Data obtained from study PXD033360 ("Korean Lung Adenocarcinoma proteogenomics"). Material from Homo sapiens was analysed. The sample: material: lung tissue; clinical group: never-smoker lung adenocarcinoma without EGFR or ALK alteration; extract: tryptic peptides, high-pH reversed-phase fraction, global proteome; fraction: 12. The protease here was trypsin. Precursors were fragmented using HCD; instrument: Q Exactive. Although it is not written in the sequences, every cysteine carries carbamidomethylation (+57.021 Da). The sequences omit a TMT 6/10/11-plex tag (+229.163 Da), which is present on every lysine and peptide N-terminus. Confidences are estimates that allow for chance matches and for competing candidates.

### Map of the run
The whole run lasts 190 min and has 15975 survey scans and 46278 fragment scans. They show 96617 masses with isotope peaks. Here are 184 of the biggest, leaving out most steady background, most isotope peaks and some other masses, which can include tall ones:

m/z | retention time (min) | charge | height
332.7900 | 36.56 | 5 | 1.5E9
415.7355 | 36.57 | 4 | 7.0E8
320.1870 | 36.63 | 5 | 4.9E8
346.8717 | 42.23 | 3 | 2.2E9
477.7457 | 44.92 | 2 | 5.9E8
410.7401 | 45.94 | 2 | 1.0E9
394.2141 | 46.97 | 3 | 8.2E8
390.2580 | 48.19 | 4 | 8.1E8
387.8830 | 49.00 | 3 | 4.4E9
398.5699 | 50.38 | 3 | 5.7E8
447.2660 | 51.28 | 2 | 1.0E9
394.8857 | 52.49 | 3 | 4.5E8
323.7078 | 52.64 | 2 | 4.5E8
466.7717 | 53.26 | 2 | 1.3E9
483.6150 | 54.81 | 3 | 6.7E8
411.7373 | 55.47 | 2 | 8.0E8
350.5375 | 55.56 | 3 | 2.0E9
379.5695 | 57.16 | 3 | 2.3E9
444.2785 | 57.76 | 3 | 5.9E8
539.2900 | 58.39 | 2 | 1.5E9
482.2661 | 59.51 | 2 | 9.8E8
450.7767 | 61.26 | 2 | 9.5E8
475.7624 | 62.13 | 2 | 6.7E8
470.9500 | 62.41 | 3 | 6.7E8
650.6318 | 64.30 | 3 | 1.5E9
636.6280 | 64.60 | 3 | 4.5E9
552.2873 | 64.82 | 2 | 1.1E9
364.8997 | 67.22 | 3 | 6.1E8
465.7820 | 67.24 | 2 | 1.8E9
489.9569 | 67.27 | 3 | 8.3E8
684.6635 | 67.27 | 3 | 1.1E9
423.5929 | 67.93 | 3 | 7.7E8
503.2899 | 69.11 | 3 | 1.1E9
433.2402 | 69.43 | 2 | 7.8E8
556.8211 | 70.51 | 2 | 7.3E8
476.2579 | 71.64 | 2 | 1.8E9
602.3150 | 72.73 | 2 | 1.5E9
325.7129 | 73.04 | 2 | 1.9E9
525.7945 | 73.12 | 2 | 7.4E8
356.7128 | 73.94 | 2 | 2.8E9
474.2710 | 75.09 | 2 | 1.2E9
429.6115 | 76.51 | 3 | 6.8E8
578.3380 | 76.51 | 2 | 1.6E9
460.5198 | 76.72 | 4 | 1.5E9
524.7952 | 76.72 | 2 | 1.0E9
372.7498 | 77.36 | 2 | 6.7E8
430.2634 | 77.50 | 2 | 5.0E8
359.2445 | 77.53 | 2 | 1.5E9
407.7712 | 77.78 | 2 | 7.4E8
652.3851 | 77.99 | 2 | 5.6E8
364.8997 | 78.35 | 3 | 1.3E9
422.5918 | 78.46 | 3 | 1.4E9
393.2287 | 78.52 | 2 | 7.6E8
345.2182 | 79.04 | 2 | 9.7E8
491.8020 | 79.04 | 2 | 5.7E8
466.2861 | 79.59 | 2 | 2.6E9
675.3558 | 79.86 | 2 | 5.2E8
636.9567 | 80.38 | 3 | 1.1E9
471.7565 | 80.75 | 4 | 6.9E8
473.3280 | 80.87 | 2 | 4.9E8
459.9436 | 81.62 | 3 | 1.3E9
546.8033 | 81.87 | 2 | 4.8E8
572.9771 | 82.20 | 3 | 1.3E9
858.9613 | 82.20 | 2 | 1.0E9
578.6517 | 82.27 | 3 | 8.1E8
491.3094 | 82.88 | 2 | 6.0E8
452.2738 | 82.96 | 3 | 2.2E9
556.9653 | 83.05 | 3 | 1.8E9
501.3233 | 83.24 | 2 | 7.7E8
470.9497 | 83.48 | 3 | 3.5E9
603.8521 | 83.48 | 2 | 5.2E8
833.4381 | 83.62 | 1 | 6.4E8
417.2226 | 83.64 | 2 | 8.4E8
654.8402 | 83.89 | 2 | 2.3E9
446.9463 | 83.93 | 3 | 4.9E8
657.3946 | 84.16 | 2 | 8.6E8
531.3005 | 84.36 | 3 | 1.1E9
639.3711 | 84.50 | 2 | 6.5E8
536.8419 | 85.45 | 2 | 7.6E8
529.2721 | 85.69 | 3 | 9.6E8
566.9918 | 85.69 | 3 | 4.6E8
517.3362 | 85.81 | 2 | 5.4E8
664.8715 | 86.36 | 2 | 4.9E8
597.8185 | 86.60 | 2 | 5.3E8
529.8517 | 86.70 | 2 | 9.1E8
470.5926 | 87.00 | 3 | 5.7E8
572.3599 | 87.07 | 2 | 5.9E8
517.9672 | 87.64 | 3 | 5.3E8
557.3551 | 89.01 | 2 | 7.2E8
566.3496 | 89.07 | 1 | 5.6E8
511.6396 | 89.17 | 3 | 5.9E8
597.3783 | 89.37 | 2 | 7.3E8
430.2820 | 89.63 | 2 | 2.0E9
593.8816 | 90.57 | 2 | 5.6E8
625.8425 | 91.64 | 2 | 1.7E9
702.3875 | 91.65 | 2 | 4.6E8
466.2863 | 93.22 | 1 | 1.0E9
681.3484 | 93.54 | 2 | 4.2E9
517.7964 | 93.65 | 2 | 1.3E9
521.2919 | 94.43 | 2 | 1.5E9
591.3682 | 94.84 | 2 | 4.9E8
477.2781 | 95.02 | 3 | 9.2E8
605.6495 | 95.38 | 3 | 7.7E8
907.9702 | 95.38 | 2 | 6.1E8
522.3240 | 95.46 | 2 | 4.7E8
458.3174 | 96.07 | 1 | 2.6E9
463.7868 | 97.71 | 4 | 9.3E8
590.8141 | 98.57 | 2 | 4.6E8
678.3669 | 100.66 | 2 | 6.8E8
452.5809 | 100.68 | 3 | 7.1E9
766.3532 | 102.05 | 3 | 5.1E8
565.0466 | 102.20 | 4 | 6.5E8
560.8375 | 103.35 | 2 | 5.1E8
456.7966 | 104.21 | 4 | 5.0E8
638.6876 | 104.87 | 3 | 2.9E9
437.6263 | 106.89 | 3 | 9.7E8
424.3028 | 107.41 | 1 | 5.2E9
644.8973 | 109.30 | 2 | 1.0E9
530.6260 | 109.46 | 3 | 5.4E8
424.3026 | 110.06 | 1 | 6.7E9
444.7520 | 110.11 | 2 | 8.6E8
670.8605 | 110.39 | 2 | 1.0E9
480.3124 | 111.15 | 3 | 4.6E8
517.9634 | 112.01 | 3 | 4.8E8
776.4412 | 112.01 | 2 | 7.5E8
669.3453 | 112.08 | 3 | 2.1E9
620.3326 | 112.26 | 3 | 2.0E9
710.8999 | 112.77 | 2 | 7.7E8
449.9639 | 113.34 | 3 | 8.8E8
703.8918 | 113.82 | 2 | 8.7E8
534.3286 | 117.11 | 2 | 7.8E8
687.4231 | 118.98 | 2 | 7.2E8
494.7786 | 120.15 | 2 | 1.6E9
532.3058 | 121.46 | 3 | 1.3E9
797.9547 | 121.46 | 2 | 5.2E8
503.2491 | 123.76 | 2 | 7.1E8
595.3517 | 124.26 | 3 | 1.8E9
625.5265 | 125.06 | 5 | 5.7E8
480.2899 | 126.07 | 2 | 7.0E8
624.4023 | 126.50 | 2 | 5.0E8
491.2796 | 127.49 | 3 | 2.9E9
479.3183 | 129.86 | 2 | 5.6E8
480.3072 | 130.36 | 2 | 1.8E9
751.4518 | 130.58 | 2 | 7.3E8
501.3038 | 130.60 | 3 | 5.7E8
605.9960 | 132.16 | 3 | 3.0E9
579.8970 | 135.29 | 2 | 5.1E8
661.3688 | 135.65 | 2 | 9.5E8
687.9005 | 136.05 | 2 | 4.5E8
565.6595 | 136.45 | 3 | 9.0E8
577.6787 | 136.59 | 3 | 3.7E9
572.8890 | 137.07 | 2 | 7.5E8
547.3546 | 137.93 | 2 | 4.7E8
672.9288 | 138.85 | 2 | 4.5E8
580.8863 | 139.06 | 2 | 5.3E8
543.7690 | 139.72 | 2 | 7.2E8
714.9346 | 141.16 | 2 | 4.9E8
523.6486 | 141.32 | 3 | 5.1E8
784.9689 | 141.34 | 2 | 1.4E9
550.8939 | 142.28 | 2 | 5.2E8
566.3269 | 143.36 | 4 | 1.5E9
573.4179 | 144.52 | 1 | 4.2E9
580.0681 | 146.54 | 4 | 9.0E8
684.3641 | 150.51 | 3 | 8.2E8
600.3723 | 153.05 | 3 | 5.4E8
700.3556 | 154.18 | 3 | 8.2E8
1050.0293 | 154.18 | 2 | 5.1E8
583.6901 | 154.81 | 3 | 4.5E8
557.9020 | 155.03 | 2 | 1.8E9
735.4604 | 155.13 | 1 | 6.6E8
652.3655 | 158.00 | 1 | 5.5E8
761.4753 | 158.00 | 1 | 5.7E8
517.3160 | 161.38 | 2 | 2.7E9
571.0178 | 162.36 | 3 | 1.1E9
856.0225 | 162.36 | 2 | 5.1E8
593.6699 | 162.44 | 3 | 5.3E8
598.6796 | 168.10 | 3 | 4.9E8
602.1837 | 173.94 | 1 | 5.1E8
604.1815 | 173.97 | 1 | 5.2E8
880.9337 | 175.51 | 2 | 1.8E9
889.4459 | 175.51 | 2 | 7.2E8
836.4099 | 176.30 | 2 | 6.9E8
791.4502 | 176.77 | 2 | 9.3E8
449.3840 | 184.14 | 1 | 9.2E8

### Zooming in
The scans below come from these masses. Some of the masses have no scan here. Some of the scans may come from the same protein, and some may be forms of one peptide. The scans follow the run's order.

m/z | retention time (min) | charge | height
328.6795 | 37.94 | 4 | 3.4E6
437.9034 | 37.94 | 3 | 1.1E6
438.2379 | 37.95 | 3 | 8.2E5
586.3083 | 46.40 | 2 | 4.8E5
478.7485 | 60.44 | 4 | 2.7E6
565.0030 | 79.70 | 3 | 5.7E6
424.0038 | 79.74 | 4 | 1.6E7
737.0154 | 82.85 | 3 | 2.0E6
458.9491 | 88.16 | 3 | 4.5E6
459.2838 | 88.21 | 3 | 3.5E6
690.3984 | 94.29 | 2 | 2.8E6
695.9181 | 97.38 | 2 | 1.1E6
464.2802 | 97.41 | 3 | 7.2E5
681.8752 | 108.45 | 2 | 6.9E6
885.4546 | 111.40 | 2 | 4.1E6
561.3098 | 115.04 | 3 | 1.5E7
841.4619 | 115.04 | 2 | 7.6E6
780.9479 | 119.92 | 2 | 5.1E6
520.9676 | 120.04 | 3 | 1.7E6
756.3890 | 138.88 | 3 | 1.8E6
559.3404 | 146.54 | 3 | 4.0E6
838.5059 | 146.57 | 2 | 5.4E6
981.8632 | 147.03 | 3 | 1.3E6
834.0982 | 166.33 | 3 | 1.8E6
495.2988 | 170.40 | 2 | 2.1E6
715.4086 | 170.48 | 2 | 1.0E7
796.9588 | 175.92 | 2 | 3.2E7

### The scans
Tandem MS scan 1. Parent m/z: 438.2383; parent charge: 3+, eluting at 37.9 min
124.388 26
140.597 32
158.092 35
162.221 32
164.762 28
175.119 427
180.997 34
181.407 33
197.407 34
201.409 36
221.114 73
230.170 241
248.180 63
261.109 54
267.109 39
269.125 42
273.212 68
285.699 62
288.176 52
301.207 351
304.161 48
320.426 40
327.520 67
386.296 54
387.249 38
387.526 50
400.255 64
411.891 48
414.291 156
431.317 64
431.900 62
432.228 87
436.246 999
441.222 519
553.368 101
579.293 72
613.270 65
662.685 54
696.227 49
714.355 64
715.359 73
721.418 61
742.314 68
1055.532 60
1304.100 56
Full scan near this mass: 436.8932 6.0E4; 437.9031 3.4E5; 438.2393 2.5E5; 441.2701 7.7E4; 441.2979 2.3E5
Proposed sequence: ALREGDHER selected as M+1
Assignment confidence: near certain, 99%
Lower-ranked matches: nothing close
Source protein: Protein disulfide-isomerase A5 (PDIA5, Q14554)
Peak assignments:
m/z 175.119: y1
m/z 304.161: y2
m/z 441.222: y3
m/z 221.114: y3(2+)
m/z 613.270: y5
m/z 742.314: y6
m/z 301.207: b1
m/z 414.291: b2
m/z 285.699: b3(2+)
m/z 436.246: b6(2+)
m/z 158.092: y1-NH3
m/z 553.368: b3-NH3
m/z 273.212: a1
m/z 386.296: a2
m/z 431.900: precursor-H2O(3+)
m/z 432.228: precursor-NH3(3+)
m/z 267.109: HE internal
m/z 230.170: intact tag

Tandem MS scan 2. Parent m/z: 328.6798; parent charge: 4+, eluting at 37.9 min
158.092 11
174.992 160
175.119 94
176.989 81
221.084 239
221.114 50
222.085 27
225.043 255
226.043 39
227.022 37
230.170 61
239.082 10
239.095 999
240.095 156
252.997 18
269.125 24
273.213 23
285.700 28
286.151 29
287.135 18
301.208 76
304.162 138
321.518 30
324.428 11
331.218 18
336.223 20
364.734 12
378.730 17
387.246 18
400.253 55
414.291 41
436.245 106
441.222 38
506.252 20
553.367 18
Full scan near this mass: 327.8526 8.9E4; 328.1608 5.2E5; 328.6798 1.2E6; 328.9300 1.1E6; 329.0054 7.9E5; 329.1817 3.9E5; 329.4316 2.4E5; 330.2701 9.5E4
Proposed sequence: ALREGDHER
Assignment confidence: near certain, 99%
Lower-ranked matches: nothing close
Source protein: Protein disulfide-isomerase A5 (PDIA5, Q14554)
Peak assignments:
m/z 175.119: y1
m/z 304.162: y2
m/z 441.222: y3
m/z 221.114: y3(2+)
m/z 506.252: y8(2+)
m/z 301.208: b1
m/z 414.291: b2
m/z 285.700: b3(2+)
m/z 378.730: b5(2+)
m/z 436.245: b6(2+)
m/z 158.092: y1-NH3
m/z 286.151: y2-H2O
m/z 287.135: y2-NH3
m/z 553.367: b3-NH3
m/z 273.213: a1
m/z 230.170: intact tag

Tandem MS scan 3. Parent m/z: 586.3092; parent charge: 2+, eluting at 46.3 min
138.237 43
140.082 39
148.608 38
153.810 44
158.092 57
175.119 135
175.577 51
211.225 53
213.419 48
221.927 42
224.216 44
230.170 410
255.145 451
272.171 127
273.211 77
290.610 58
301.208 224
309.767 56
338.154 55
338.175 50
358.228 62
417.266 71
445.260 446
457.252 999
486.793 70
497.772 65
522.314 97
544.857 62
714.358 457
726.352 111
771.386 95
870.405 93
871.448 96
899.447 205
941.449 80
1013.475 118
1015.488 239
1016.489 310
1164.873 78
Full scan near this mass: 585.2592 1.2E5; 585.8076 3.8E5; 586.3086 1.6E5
Proposed sequence: AGSPGDGQPR selected as M+1
Assignment confidence: near certain, 99%
Lower-ranked matches: nothing close
Source protein: Exocyst complex component 3-like protein 2 (EXOC3L2, Q2M3D2)
Peak assignments:
m/z 175.119: y1
m/z 272.171: y2
m/z 457.252: y4
m/z 726.352: y7
m/z 870.405: y9
m/z 301.208: b1
m/z 358.228: b2
m/z 445.260: b3
m/z 714.358: b6
m/z 771.386: b7
m/z 899.447: b8
m/z 158.092: y1-NH3
m/z 255.145: y2-NH3
m/z 273.211: a1
m/z 417.266: a3
m/z 871.448: a8
m/z 230.170: intact tag

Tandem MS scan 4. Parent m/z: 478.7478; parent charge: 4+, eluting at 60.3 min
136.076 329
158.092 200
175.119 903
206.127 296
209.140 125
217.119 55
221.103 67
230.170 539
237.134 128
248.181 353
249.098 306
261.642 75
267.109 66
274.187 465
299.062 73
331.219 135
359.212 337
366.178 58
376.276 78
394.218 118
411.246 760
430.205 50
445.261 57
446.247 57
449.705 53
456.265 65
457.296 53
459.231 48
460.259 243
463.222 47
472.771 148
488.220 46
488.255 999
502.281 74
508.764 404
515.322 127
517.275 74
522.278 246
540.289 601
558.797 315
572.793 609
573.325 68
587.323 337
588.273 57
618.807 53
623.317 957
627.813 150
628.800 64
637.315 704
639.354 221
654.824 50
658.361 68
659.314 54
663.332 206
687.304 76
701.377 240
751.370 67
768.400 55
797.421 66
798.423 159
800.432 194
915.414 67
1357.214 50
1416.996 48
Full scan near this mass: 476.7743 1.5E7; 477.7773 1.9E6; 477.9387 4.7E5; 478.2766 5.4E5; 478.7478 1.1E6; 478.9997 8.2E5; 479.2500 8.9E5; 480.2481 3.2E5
Proposed sequence: EEVASRDQEVEHVR
Assignment confidence: near certain, 99%
Lower-ranked matches: nothing close
Source protein: Cingulin (CGN, Q9P2M7)
Peak assignments:
m/z 175.119: y1
m/z 274.187: y2
m/z 411.246: y3
m/z 206.127: y3(2+)
m/z 540.289: y4
m/z 639.354: y5
m/z 768.400: y6
m/z 627.813: y10(2+)
m/z 663.332: y11(2+)
m/z 359.212: b1
m/z 488.255: b2
m/z 587.323: b3
m/z 658.361: b4
m/z 508.764: b7(2+)
m/z 572.793: b8(2+)
m/z 637.315: b9(2+)
m/z 751.370: b11(2+)
m/z 158.092: y1-NH3
m/z 394.218: y3-NH3
m/z 522.278: y4-H2O
m/z 261.642: y4-H2O(2+)
m/z 618.807: y10-H2O(2+)
m/z 654.824: y11-NH3(2+)
m/z 628.800: b9-NH3(2+)
m/z 331.219: a1
m/z 460.259: a2
m/z 209.140: HV-CO internal
m/z 237.134: HV internal
m/z 249.098: EH-H2O internal
m/z 267.109: EH internal
m/z 366.178: VEH internal
m/z 430.205: ASRD internal
m/z 230.170: intact tag

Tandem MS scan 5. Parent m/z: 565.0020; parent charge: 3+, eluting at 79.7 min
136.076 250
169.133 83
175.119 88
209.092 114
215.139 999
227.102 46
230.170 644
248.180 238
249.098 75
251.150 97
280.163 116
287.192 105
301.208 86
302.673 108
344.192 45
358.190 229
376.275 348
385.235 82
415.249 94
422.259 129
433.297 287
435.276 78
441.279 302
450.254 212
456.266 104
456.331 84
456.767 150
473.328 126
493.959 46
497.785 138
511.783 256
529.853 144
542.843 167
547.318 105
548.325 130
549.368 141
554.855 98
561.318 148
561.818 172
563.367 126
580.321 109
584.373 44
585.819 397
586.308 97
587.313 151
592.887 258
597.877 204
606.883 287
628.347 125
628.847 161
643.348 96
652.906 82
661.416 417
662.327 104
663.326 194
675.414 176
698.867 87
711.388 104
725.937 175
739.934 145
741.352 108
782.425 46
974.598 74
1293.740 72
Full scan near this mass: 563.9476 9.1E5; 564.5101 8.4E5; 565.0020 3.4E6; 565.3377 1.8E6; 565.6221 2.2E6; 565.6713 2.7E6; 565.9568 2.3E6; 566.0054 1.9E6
Proposed sequence: RKPVWSHEPV
Assignment confidence: very likely, 90%
Lower-ranked matches: nothing close
Source protein: Enoyl-CoA hydratase domain-containing protein 3, mitochondrial (ECHDC3, Q96DC8)
Peak assignments:
m/z 215.139: y2
m/z 563.367: b5(2+)
m/z 606.883: b6(2+)
m/z 675.414: b7(2+)
m/z 739.934: b8(2+)
m/z 554.855: b5-NH3(2+)
m/z 597.877: b6-H2O(2+)
m/z 230.170: intact tag

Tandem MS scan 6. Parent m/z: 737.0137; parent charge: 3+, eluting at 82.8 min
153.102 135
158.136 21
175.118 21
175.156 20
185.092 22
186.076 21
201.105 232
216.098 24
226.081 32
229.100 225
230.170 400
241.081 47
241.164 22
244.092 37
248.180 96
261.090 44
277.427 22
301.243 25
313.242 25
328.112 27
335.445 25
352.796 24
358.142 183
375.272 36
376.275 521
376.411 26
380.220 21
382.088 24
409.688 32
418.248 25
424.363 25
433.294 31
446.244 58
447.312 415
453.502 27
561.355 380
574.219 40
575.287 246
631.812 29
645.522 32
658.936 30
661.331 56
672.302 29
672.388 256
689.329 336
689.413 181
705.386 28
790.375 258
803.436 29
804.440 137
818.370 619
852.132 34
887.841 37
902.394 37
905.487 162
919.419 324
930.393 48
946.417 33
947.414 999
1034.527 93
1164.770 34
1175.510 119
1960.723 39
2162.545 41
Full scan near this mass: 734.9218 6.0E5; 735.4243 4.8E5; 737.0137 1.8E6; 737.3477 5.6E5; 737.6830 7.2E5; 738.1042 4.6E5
Proposed sequence: SEENEEPMETDQNAK
Assignment confidence: near certain, 99%
Lower-ranked matches: nothing close
Source protein: Heat shock 70 kDa protein 4 (HSPA4, P34932)
Peak assignments:
m/z 376.275: y1
m/z 447.312: y2
m/z 561.355: y3
m/z 689.413: y4
m/z 804.440: y5
m/z 905.487: y6
m/z 1034.527: y7
m/z 631.812: y9(2+)
m/z 446.244: b2
m/z 575.287: b3
m/z 689.329: b4
m/z 818.370: b5
m/z 947.414: b6
m/z 1175.510: b8
m/z 672.388: y4-NH3
m/z 672.302: b4-NH3
m/z 930.393: b6-NH3
m/z 418.248: a2
m/z 661.331: a4
m/z 790.375: a5
m/z 919.419: a6
m/z 201.105: PM-CO internal
m/z 216.098: EN-CO internal
m/z 226.081: EN-H2O internal
m/z 229.100: PM internal
m/z 244.092: EN internal
m/z 261.090: ME internal
m/z 358.142: EPM internal
m/z 574.219: PMETD internal
m/z 230.170: intact tag

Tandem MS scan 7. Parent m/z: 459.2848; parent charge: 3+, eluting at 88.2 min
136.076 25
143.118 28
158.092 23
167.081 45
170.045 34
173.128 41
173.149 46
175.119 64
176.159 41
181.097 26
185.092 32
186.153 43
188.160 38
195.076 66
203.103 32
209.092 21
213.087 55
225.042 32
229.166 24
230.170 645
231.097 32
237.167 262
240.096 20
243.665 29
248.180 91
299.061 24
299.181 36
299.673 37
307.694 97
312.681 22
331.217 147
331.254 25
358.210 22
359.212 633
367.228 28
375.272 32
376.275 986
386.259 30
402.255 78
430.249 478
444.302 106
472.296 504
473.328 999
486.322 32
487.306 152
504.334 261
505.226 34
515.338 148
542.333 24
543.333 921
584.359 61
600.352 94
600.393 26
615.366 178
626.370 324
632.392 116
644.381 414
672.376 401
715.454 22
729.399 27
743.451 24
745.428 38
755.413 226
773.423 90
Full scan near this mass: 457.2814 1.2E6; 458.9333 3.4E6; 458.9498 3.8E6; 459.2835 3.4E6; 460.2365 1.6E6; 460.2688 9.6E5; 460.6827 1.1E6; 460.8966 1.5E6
Proposed sequence: EAITVQQK selected as M+1
Assignment confidence: near certain, 99%
Lower-ranked matches: nothing close
Source protein: Interleukin-1 receptor-associated kinase 4 (IRAK4, Q9NWZ3)
Peak assignments:
m/z 376.275: y1
m/z 504.334: y2
m/z 632.392: y3
m/z 359.212: b1
m/z 430.249: b2
m/z 543.333: b3
m/z 644.381: b4
m/z 743.451: b5
m/z 486.322: y2-H2O
m/z 487.306: y2-NH3
m/z 615.366: y3-NH3
m/z 626.370: b4-H2O
m/z 331.217: a1
m/z 402.255: a2
m/z 515.338: a3
m/z 715.454: a5
m/z 230.170: intact tag

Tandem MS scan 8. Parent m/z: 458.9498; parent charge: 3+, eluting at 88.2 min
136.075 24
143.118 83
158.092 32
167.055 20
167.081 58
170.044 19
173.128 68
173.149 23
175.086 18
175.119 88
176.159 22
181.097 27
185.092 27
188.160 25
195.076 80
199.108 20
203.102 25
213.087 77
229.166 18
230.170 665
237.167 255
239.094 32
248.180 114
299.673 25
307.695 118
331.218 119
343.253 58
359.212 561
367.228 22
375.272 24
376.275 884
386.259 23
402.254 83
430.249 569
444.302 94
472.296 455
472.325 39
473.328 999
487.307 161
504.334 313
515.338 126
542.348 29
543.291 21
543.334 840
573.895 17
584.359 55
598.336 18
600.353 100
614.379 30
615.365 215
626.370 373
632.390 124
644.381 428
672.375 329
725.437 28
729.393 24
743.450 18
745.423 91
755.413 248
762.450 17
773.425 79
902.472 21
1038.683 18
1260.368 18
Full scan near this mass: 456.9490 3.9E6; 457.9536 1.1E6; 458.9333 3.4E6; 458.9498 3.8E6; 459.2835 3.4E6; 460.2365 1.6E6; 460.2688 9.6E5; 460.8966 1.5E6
Proposed sequence: EAITVQQK
Assignment confidence: near certain, 99%
Lower-ranked matches: nothing close
Source protein: Interleukin-1 receptor-associated kinase 4 (IRAK4, Q9NWZ3)
Peak assignments:
m/z 376.275: y1
m/z 504.334: y2
m/z 632.390: y3
m/z 359.212: b1
m/z 430.249: b2
m/z 543.334: b3
m/z 644.381: b4
m/z 743.450: b5
m/z 487.307: y2-NH3
m/z 614.379: y3-H2O
m/z 615.365: y3-NH3
m/z 626.370: b4-H2O
m/z 725.437: b5-H2O
m/z 331.218: a1
m/z 402.254: a2
m/z 515.338: a3
m/z 230.170: intact tag

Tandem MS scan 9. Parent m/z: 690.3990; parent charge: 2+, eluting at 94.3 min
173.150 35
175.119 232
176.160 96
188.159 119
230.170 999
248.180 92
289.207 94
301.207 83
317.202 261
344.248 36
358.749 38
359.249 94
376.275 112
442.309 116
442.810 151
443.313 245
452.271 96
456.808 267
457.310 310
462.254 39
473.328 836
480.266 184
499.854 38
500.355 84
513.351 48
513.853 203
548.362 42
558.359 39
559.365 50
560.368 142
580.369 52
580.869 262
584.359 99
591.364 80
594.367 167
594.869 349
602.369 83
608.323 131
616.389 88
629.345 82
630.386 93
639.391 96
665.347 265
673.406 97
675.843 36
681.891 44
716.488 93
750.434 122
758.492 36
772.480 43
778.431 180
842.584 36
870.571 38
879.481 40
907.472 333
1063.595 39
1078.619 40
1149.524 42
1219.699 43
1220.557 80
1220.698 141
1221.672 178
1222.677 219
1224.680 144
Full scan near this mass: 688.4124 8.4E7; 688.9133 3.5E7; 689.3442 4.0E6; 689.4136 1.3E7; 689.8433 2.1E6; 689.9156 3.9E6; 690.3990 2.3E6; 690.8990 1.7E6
Proposed sequence: SYQGIEPK
Assignment confidence: near certain, 99%
Lower-ranked matches: nothing close
Source protein: GA-binding protein alpha chain (GABPA, Q06546)
Peak assignments:
m/z 376.275: y1
m/z 473.328: y2
m/z 602.369: y3
m/z 772.480: y5
m/z 1063.595: y7
m/z 317.202: b1
m/z 480.266: b2
m/z 608.323: b3
m/z 665.347: b4
m/z 778.431: b5
m/z 907.472: b6
m/z 359.249: y1-NH3
m/z 584.359: y3-H2O
m/z 462.254: b2-H2O
m/z 289.207: a1
m/z 452.271: a2
m/z 750.434: a5
m/z 879.481: a6
m/z 681.891: precursor-NH3(2+)
m/z 230.170: intact tag

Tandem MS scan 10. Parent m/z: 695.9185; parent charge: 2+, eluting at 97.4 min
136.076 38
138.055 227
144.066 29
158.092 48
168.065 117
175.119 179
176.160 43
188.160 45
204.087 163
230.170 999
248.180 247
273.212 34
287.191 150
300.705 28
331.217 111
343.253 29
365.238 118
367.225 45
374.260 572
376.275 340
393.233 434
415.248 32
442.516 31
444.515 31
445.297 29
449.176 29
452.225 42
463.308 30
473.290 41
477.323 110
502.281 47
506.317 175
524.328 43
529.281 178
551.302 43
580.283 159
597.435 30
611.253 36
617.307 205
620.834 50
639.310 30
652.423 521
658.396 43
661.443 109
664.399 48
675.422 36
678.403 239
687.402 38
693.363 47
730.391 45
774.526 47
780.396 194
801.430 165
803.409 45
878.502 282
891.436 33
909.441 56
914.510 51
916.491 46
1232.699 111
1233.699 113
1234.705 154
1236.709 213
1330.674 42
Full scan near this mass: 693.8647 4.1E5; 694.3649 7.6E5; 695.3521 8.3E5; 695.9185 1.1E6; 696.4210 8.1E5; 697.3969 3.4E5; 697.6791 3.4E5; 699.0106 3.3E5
Proposed sequence: GQSDIAITK
Assignment confidence: near certain, 99%
Lower-ranked matches: nothing close
Source protein: DNA replication licensing factor MCM4 (MCM4, P33991)
Peak assignments:
m/z 376.275: y1
m/z 477.323: y2
m/z 661.443: y4
m/z 774.526: y5
m/z 287.191: b1
m/z 415.248: b2
m/z 502.281: b3
m/z 617.307: b4
m/z 730.391: b5
m/z 801.430: b6
m/z 914.510: b7
m/z 687.402: precursor-NH3(2+)
m/z 230.170: intact tag

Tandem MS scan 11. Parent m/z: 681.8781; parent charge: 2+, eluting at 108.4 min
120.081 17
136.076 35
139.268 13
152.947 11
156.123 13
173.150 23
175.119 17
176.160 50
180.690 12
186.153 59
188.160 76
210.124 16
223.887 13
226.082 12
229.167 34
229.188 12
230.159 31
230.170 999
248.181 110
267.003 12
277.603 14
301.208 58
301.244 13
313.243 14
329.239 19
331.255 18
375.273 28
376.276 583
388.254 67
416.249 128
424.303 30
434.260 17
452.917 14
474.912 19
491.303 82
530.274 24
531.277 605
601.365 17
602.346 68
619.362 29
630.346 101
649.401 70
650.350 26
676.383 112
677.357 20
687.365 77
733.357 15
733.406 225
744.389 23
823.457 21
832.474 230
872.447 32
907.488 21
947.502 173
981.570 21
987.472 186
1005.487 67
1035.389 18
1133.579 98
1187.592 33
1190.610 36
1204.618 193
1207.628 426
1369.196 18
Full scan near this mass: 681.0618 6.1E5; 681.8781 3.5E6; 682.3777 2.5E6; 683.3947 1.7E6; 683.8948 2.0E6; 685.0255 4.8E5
Proposed sequence: WDVGGQDK
Assignment confidence: very likely, 90%
Lower-ranked matches: nothing close
Source protein: ADP-ribosylation factor 1 (ARF1, P84077) (or a close relative)
Peak assignments:
m/z 376.276: y1
m/z 491.303: y2
m/z 619.362: y3
m/z 676.383: y4
m/z 733.406: y5
m/z 832.474: y6
m/z 947.502: y7
m/z 416.249: b1
m/z 531.277: b2
m/z 630.346: b3
m/z 687.365: b4
m/z 744.389: b5
m/z 872.447: b6
m/z 987.472: b7
m/z 388.254: a1
m/z 602.346: a3
m/z 230.170: intact tag

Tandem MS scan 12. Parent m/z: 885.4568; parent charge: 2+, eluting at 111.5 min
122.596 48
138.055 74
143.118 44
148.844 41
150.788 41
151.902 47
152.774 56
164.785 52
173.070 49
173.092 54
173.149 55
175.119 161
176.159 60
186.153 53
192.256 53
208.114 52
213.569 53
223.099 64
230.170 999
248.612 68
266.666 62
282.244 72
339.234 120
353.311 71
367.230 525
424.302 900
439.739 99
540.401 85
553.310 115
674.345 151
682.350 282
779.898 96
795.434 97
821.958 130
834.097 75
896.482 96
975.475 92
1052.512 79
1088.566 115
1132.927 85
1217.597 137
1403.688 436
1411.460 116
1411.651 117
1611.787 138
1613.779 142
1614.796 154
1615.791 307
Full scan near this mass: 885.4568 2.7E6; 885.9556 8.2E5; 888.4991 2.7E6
Proposed sequence: HWELTAEGEEIAR
Assignment confidence: near certain, 99%
Lower-ranked matches: nothing close
Source protein: Phenylalanine--tRNA ligase alpha subunit (FARSA, Q9Y285)
Peak assignments:
m/z 175.119: y1
m/z 674.345: y6
m/z 975.475: y9
m/z 1088.566: y10
m/z 1217.597: y11
m/z 1403.688: y12
m/z 367.230: b1
m/z 553.310: b2
m/z 682.350: b3
m/z 795.434: b4
m/z 896.482: b5
m/z 1411.651: b10
m/z 339.234: a1
m/z 230.170: intact tag

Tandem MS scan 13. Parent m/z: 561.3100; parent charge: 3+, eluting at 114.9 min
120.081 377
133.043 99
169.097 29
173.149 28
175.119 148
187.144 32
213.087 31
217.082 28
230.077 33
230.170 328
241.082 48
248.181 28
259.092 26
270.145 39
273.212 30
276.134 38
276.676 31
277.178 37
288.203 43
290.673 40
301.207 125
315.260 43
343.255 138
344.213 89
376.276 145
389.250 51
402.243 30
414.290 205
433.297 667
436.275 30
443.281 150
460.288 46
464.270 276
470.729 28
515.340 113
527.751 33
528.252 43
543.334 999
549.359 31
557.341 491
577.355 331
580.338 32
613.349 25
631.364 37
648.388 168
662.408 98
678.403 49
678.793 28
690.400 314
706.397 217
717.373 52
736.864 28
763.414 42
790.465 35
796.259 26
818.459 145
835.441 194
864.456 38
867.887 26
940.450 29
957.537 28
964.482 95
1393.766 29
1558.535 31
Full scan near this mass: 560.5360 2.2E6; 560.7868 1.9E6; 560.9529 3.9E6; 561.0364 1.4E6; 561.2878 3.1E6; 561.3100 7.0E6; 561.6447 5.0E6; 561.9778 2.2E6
Proposed sequence: LAEFQTDSQGK
Assignment confidence: near certain, 99%
Lower-ranked matches: nothing close
Source protein: Dipeptidyl peptidase 9 (DPP9, Q86TI2)
Peak assignments:
m/z 376.276: y1
m/z 433.297: y2
m/z 648.388: y4
m/z 763.414: y5
m/z 864.456: y6
m/z 343.255: b1
m/z 414.290: b2
m/z 543.334: b3
m/z 690.400: b4
m/z 818.459: b5
m/z 631.364: y4-NH3
m/z 315.260: a1
m/z 515.340: a3
m/z 662.408: a4
m/z 790.465: a5
m/z 217.082: TD internal
m/z 276.134: FQ internal
m/z 120.081: immonium F
m/z 230.170: intact tag

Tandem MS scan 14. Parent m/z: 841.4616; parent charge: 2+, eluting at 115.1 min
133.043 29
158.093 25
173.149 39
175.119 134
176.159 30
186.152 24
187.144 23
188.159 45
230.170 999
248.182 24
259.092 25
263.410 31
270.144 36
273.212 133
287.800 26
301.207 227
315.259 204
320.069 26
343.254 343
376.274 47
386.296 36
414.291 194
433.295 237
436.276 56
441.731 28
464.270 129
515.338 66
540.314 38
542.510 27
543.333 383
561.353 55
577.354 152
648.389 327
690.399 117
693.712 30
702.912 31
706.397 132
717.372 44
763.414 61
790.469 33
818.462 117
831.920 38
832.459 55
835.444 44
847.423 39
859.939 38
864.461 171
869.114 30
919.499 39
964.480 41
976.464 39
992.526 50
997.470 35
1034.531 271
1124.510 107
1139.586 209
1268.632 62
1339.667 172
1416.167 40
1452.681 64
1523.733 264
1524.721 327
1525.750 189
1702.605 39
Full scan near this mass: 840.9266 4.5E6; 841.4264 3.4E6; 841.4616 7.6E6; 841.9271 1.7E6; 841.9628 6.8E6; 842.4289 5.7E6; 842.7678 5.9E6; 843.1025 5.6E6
The same neutral mass as scan 13, in a different charge state and at about the same time. Recurring here: scan 13's b3, b4, b5, y1, y2, y4, y5 and y6.
Proposed sequence: LAEFQTDSQGK
Assignment confidence: near certain, 99%
Lower-ranked matches: nothing close
Source protein: Dipeptidyl peptidase 9 (DPP9, Q86TI2)
Peak assignments:
m/z 376.274: y1
m/z 433.295: y2
m/z 561.353: y3
m/z 648.389: y4
m/z 763.414: y5
m/z 864.461: y6
m/z 992.526: y7
m/z 1139.586: y8
m/z 1268.632: y9
m/z 1339.667: y10
m/z 343.254: b1
m/z 414.291: b2
m/z 543.333: b3
m/z 690.399: b4
m/z 818.462: b5
m/z 919.499: b6
m/z 1034.531: b7
m/z 847.423: y6-NH3
m/z 315.259: a1
m/z 386.296: a2
m/z 515.338: a3
m/z 790.469: a5
m/z 832.459: precursor-H2O(2+)
m/z 230.170: intact tag

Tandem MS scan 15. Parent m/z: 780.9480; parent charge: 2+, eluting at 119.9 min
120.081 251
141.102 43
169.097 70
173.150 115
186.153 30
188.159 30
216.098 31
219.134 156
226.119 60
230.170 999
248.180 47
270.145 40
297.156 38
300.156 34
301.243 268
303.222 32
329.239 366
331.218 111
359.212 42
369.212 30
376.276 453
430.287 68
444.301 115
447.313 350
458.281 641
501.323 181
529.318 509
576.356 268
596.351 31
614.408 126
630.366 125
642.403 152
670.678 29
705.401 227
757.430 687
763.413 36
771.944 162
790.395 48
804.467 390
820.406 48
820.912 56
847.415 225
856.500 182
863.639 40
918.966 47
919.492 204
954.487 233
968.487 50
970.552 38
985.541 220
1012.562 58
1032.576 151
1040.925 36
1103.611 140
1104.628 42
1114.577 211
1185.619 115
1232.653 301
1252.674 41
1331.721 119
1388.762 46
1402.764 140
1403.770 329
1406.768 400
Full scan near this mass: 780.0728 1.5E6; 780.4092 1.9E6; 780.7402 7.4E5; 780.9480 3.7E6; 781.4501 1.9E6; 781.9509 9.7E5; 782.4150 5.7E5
Proposed sequence: VEAIDVEEAK
Assignment confidence: near certain, 99%
Lower-ranked matches: nothing close
Source protein: DNA replication licensing factor MCM4 (MCM4, P33991)
Peak assignments:
m/z 376.276: y1
m/z 447.313: y2
m/z 576.356: y3
m/z 705.401: y4
m/z 804.467: y5
m/z 919.492: y6
m/z 1032.576: y7
m/z 1103.611: y8
m/z 1232.653: y9
m/z 329.239: b1
m/z 458.281: b2
m/z 529.318: b3
m/z 642.403: b4
m/z 757.430: b5
m/z 856.500: b6
m/z 985.541: b7
m/z 1114.577: b8
m/z 1185.619: b9
m/z 301.243: a1
m/z 430.287: a2
m/z 501.323: a3
m/z 614.408: a4
m/z 771.944: precursor-H2O(2+)
m/z 300.156: AID internal
m/z 230.170: intact tag

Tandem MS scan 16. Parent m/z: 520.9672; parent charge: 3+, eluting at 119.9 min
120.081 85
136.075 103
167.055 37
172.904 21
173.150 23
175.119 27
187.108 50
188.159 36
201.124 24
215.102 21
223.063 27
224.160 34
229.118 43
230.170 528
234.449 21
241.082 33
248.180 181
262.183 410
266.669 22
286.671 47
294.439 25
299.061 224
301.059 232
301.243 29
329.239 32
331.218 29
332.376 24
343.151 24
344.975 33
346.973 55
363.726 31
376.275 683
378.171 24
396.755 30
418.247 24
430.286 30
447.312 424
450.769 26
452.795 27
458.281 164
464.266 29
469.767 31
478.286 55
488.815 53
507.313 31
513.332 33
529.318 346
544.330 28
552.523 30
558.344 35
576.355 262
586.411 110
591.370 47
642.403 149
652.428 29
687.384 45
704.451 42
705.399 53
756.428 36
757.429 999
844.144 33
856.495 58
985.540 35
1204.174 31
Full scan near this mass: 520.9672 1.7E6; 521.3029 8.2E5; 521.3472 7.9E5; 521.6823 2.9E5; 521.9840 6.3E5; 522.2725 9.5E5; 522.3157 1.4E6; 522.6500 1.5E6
The same neutral mass as scan 15, at another charge and at about the same time. Shared peaks include scan 15's b4, b5, b6, b7, y1, y2, y3 and y4.
Proposed sequence: VEAIDVEEAK
Assignment confidence: near certain, 99%
Lower-ranked matches: nothing close
Source protein: DNA replication licensing factor MCM4 (MCM4, P33991)
Peak assignments:
m/z 376.275: y1
m/z 447.312: y2
m/z 224.160: y2(2+)
m/z 576.355: y3
m/z 705.399: y4
m/z 329.239: b1
m/z 458.281: b2
m/z 529.318: b3
m/z 642.403: b4
m/z 757.429: b5
m/z 856.495: b6
m/z 985.540: b7
m/z 558.344: y3-H2O
m/z 687.384: y4-H2O
m/z 301.243: a1
m/z 430.286: a2
m/z 187.108: DV-CO internal
m/z 201.124: ID-CO internal
m/z 215.102: DV internal
m/z 229.118: ID internal
m/z 230.170: intact tag

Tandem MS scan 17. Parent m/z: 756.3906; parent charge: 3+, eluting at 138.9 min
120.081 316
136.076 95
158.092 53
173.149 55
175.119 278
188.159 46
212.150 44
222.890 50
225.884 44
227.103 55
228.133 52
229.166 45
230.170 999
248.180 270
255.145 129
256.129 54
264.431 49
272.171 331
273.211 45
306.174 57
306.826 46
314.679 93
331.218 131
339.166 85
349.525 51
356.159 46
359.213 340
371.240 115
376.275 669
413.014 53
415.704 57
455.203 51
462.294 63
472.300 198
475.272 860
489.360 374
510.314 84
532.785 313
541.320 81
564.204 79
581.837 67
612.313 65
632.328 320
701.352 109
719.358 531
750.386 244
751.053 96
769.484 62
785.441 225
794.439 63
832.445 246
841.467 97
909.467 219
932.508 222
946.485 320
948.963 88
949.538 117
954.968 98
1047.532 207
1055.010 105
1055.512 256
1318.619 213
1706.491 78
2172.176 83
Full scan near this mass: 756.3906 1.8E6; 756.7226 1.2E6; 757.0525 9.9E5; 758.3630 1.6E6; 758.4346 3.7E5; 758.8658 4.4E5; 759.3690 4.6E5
Proposed sequence: ELCSLNQEDFFQRVPR
Assignment confidence: very likely, 90%
Lower-ranked matches: nothing close
Source protein: GA-binding protein alpha chain (GABPA, Q06546)
Peak assignments:
m/z 175.119: y1
m/z 272.171: y2
m/z 371.240: y3
m/z 949.538: y7
m/z 475.272: y7(2+)
m/z 532.785: y8(2+)
m/z 954.968: y15(2+)
m/z 359.213: b1
m/z 472.300: b2
m/z 632.328: b3
m/z 719.358: b4
m/z 832.445: b5
m/z 946.485: b6
m/z 1318.619: b9
m/z 948.963: b13(2+)
m/z 158.092: y1-NH3
m/z 255.145: y2-NH3
m/z 510.314: y4-NH3
m/z 785.441: y6-NH3
m/z 932.508: y7-NH3
m/z 1047.532: y8-NH3
m/z 701.352: b4-H2O
m/z 331.218: a1
m/z 750.386: precursor-H2O(3+)
m/z 228.133: LN internal
m/z 120.081: immonium F
m/z 230.170: intact tag

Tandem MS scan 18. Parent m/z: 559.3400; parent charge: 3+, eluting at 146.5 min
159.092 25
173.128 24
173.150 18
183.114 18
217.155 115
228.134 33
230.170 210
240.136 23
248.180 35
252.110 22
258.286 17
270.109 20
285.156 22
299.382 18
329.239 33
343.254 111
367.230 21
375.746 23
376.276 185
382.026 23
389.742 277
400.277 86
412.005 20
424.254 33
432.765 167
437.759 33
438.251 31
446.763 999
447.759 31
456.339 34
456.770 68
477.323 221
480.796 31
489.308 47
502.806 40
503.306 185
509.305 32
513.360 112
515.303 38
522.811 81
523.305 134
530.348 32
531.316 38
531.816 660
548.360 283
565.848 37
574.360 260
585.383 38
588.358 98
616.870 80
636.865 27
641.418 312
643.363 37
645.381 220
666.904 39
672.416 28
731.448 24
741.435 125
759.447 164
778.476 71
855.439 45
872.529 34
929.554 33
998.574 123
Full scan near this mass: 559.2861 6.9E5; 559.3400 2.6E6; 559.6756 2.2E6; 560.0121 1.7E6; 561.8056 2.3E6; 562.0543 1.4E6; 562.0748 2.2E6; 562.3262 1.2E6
Proposed sequence: VALQHNLGIGGAVVV
Assignment confidence: near certain, 99%
Lower-ranked matches: nothing close
Source protein: Sterol carrier protein 2 (SCP2, P22307)
Peak assignments:
m/z 217.155: y2
m/z 329.239: b1
m/z 400.277: b2
m/z 513.360: b3
m/z 641.418: b4
m/z 778.476: b5
m/z 389.742: b5(2+)
m/z 446.763: b6(2+)
m/z 503.306: b7(2+)
m/z 531.816: b8(2+)
m/z 588.358: b9(2+)
m/z 616.870: b10(2+)
m/z 645.381: b11(2+)
m/z 437.759: b6-H2O(2+)
m/z 438.251: b6-NH3(2+)
m/z 522.811: b8-H2O(2+)
m/z 523.305: b8-NH3(2+)
m/z 636.865: b11-NH3(2+)
m/z 228.134: NL internal
m/z 252.110: HN internal
m/z 285.156: NLG internal
m/z 230.170: intact tag

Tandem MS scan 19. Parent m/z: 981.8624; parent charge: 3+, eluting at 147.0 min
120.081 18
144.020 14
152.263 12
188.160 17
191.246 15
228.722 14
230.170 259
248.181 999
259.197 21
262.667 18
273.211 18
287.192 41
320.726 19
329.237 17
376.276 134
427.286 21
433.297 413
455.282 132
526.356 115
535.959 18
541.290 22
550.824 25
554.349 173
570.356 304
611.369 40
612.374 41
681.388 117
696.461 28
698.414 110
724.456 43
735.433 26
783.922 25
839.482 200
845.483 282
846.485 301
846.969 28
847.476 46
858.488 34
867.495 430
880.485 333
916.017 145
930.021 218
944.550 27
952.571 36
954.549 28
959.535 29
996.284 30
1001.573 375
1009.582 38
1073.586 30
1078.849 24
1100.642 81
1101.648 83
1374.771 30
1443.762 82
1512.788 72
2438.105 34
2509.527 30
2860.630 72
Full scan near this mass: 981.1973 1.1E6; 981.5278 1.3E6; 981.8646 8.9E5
Proposed sequence: unidentified

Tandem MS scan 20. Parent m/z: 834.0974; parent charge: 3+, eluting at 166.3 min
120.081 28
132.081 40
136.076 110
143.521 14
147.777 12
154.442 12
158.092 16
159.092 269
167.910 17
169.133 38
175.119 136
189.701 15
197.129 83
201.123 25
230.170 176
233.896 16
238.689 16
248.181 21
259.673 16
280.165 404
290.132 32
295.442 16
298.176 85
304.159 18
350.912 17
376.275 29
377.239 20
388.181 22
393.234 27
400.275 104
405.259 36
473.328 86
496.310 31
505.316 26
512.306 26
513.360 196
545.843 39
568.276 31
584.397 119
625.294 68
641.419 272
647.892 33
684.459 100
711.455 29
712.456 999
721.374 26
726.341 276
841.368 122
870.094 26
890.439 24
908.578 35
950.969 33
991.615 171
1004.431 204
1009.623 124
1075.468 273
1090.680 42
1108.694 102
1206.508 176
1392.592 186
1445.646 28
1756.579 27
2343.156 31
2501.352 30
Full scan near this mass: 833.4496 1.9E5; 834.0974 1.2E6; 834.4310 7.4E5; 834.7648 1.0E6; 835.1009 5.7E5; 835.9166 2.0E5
Proposed sequence: VAIAGAPVTVWMAYDTGYTER
Assignment confidence: near certain, 99%
Lower-ranked matches: nothing close
Source protein: Dipeptidyl peptidase 9 (DPP9, Q86TI2)
Peak assignments:
m/z 175.119: y1
m/z 304.159: y2
m/z 568.276: y4
m/z 625.294: y5
m/z 726.341: y6
m/z 841.368: y7
m/z 1004.431: y8
m/z 1075.468: y9
m/z 1206.508: y10
m/z 1392.592: y11
m/z 400.275: b2
m/z 513.360: b3
m/z 584.397: b4
m/z 641.419: b5
m/z 712.456: b6
m/z 908.578: b8
m/z 1009.623: b9
m/z 1108.694: b10
m/z 158.092: y1-NH3
m/z 388.181: y3-NH3
m/z 991.615: b9-H2O
m/z 1090.680: b10-H2O
m/z 684.459: a6
m/z 169.133: PV-CO internal
m/z 197.129: PV internal
m/z 201.123: VT internal
m/z 280.165: PVT-H2O internal
m/z 298.176: PVT internal
m/z 136.076: immonium Y
m/z 159.092: immonium W
m/z 230.170: intact tag

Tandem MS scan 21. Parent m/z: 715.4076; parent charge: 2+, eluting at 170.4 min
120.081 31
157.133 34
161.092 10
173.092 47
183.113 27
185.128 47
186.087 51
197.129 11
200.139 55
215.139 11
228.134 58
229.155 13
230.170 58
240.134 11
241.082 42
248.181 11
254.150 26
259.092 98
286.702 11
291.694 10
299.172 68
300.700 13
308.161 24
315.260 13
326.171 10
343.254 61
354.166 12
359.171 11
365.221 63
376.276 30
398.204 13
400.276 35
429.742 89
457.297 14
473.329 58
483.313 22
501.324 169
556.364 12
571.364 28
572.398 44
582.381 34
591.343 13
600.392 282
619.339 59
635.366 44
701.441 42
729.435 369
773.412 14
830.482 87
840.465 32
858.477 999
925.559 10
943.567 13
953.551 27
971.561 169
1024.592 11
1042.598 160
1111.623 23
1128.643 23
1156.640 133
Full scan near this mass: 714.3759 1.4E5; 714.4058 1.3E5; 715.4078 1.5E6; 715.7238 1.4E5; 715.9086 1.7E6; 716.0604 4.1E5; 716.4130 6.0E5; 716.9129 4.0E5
Proposed sequence: LGTVEELANLAA
Assignment confidence: near certain, 99%
Lower-ranked matches: nothing close
Source protein: 2,4-dienoyl-CoA reductase [(3E)-enoyl-CoA-producing], mitochondrial (DECR1, Q16698)
Peak assignments:
m/z 161.092: y2
m/z 343.254: b1
m/z 400.276: b2
m/z 501.324: b3
m/z 600.392: b4
m/z 729.435: b5
m/z 858.477: b6
m/z 971.561: b7
m/z 1042.598: b8
m/z 1156.640: b9
m/z 483.313: b3-H2O
m/z 582.381: b4-H2O
m/z 840.465: b6-H2O
m/z 953.551: b7-H2O
m/z 1024.592: b8-H2O
m/z 315.260: a1
m/z 473.329: a3
m/z 572.398: a4
m/z 701.441: a5
m/z 830.482: a6
m/z 943.567: a7
m/z 1128.643: a9
m/z 157.133: LA-CO internal
m/z 185.128: LA internal
m/z 186.087: AN internal
m/z 200.139: NL-CO internal
m/z 228.134: NL internal
m/z 241.082: EE-H2O internal
m/z 259.092: EE internal
m/z 299.172: LAN internal
m/z 230.170: intact tag

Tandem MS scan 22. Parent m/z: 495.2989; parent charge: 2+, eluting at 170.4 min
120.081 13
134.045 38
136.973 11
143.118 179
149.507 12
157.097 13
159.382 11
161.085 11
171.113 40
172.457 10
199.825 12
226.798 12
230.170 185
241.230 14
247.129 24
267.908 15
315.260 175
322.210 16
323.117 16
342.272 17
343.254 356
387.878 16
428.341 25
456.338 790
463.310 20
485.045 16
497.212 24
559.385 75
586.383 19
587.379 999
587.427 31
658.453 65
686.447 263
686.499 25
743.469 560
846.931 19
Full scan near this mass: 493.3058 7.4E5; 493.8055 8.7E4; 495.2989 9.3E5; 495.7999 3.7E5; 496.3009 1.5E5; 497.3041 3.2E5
Proposed sequence: ILMVGLD
Assignment confidence: very likely, 95%
Lower-ranked matches: nothing close
Source protein: ADP-ribosylation factor 1 (ARF1, P84077) (or a close relative)
Peak assignments:
m/z 134.045: y1
m/z 247.129: y2
m/z 343.254: b1
m/z 456.338: b2
m/z 587.379: b3
m/z 686.447: b4
m/z 743.469: b5
m/z 315.260: a1
m/z 428.341: a2
m/z 559.385: a3
m/z 658.453: a4
m/z 143.118: GL-CO internal
m/z 157.097: VG internal
m/z 171.113: GL internal
m/z 230.170: intact tag

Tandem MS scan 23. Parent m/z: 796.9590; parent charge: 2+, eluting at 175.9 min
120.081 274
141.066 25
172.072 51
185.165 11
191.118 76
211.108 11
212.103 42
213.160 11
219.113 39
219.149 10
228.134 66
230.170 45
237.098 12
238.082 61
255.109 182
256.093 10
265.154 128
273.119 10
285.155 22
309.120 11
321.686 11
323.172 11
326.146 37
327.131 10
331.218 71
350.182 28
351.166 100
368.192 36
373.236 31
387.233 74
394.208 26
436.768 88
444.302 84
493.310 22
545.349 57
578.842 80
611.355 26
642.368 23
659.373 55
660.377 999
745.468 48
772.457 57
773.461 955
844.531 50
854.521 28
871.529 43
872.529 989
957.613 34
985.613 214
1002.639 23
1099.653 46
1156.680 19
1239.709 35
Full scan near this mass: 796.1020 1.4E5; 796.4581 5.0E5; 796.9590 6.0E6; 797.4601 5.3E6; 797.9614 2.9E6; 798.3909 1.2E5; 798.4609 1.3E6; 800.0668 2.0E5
Proposed sequence: TITDIVLNGTAFV
Assignment confidence: near certain, 99%
Lower-ranked matches: nothing close
Source protein: 2,4-dienoyl-CoA reductase [(3E)-enoyl-CoA-producing], mitochondrial (DECR1, Q16698)
Peak assignments:
m/z 265.154: y2
m/z 331.218: b1
m/z 444.302: b2
m/z 545.349: b3
m/z 660.377: b4
m/z 773.461: b5
m/z 872.529: b6
m/z 985.613: b7
m/z 1099.653: b8
m/z 1156.680: b9
m/z 642.368: b4-H2O
m/z 854.521: b6-H2O
m/z 1239.709: b10-H2O
m/z 745.468: a5
m/z 844.531: a6
m/z 957.613: a7
m/z 172.072: NG internal
m/z 185.165: IV-CO internal
m/z 191.118: AF-CO internal
m/z 213.160: IV internal
m/z 219.113: AF internal
m/z 228.134: LN internal
m/z 255.109: NGT-H2O internal
m/z 273.119: NGT internal
m/z 285.155: LNG internal
m/z 120.081: immonium F
m/z 230.170: intact tag

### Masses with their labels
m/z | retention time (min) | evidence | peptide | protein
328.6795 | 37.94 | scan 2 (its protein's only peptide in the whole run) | ALREGDHER | PDIA5 (rests on one peptide)
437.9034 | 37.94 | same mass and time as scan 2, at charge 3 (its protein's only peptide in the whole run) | ALREGDHER | PDIA5 (rests on one peptide)
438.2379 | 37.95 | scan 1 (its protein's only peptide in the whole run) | ALREGDHER selected as M+1 | PDIA5 (rests on one peptide)
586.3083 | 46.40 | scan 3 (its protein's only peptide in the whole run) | AGSPGDGQPR selected as M+1 | EXOC3L2 (rests on one peptide)
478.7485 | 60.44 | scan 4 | EEVASRDQEVEHVR | CGN
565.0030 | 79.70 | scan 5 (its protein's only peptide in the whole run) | RKPVWSHEPV | ECHDC3 (rests on one peptide)
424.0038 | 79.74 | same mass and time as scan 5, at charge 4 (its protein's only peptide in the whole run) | RKPVWSHEPV | ECHDC3 (rests on one peptide)
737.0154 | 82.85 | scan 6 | SEENEEPMETDQNAK | HSPA4
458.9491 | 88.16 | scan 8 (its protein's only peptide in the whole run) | EAITVQQK | IRAK4 (rests on one peptide)
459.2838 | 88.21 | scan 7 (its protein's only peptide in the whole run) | EAITVQQK selected as M+1 | IRAK4 (rests on one peptide)
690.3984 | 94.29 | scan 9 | SYQGIEPK | GABPA
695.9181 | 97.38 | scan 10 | GQSDIAITK | MCM4
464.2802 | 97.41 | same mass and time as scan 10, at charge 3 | GQSDIAITK | MCM4
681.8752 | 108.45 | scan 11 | WDVGGQDK | ARF1 (or a close relative)
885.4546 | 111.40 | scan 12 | HWELTAEGEEIAR | FARSA
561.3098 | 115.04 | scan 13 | LAEFQTDSQGK | DPP9
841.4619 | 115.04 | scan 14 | LAEFQTDSQGK | DPP9
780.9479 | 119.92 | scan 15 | VEAIDVEEAK | MCM4
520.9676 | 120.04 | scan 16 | VEAIDVEEAK | MCM4
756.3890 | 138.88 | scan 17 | ELCSLNQEDFFQRVPR | GABPA
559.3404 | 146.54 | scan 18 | VALQHNLGIGGAVVV | SCP2
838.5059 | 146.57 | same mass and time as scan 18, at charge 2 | VALQHNLGIGGAVVV | SCP2
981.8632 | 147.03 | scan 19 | no label | -
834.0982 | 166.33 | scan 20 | VAIAGAPVTVWMAYDTGYTER | DPP9
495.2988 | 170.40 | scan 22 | ILMVGLD | ARF1 (or a close relative)
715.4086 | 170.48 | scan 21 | LGTVEELANLAA | DECR1
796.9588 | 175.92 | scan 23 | TITDIVLNGTAFV | DECR1

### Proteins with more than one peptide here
- Scans 9 and 17: 2 peptides of GA-binding protein alpha chain (GABPA, Q06546). These scans cover residues 100-107 and 221-236 of its 454 residues.
- Scans 10, 15 and 16: 2 peptides of DNA replication licensing factor MCM4 (MCM4, P33991). These scans cover residues 753-762 and 829-837 of its 863 residues.
- Scans 11 and 22: 2 peptides of ADP-ribosylation factor 1 (ARF1, P84077). These scans cover residues 20-26 and 66-73 of its 181 residues. Each could also come from a close relative.
- Scans 13, 14 and 20: 2 peptides of Dipeptidyl peptidase 9 (DPP9, Q86TI2). These scans cover residues 319-329 and 749-769 of its 863 residues.
- Scans 21 and 23: 2 peptides of 2,4-dienoyl-CoA reductase [(3E)-enoyl-CoA-producing], mitochondrial (DECR1, Q16698). These scans cover residues 163-175 and 271-282 of its 335 residues.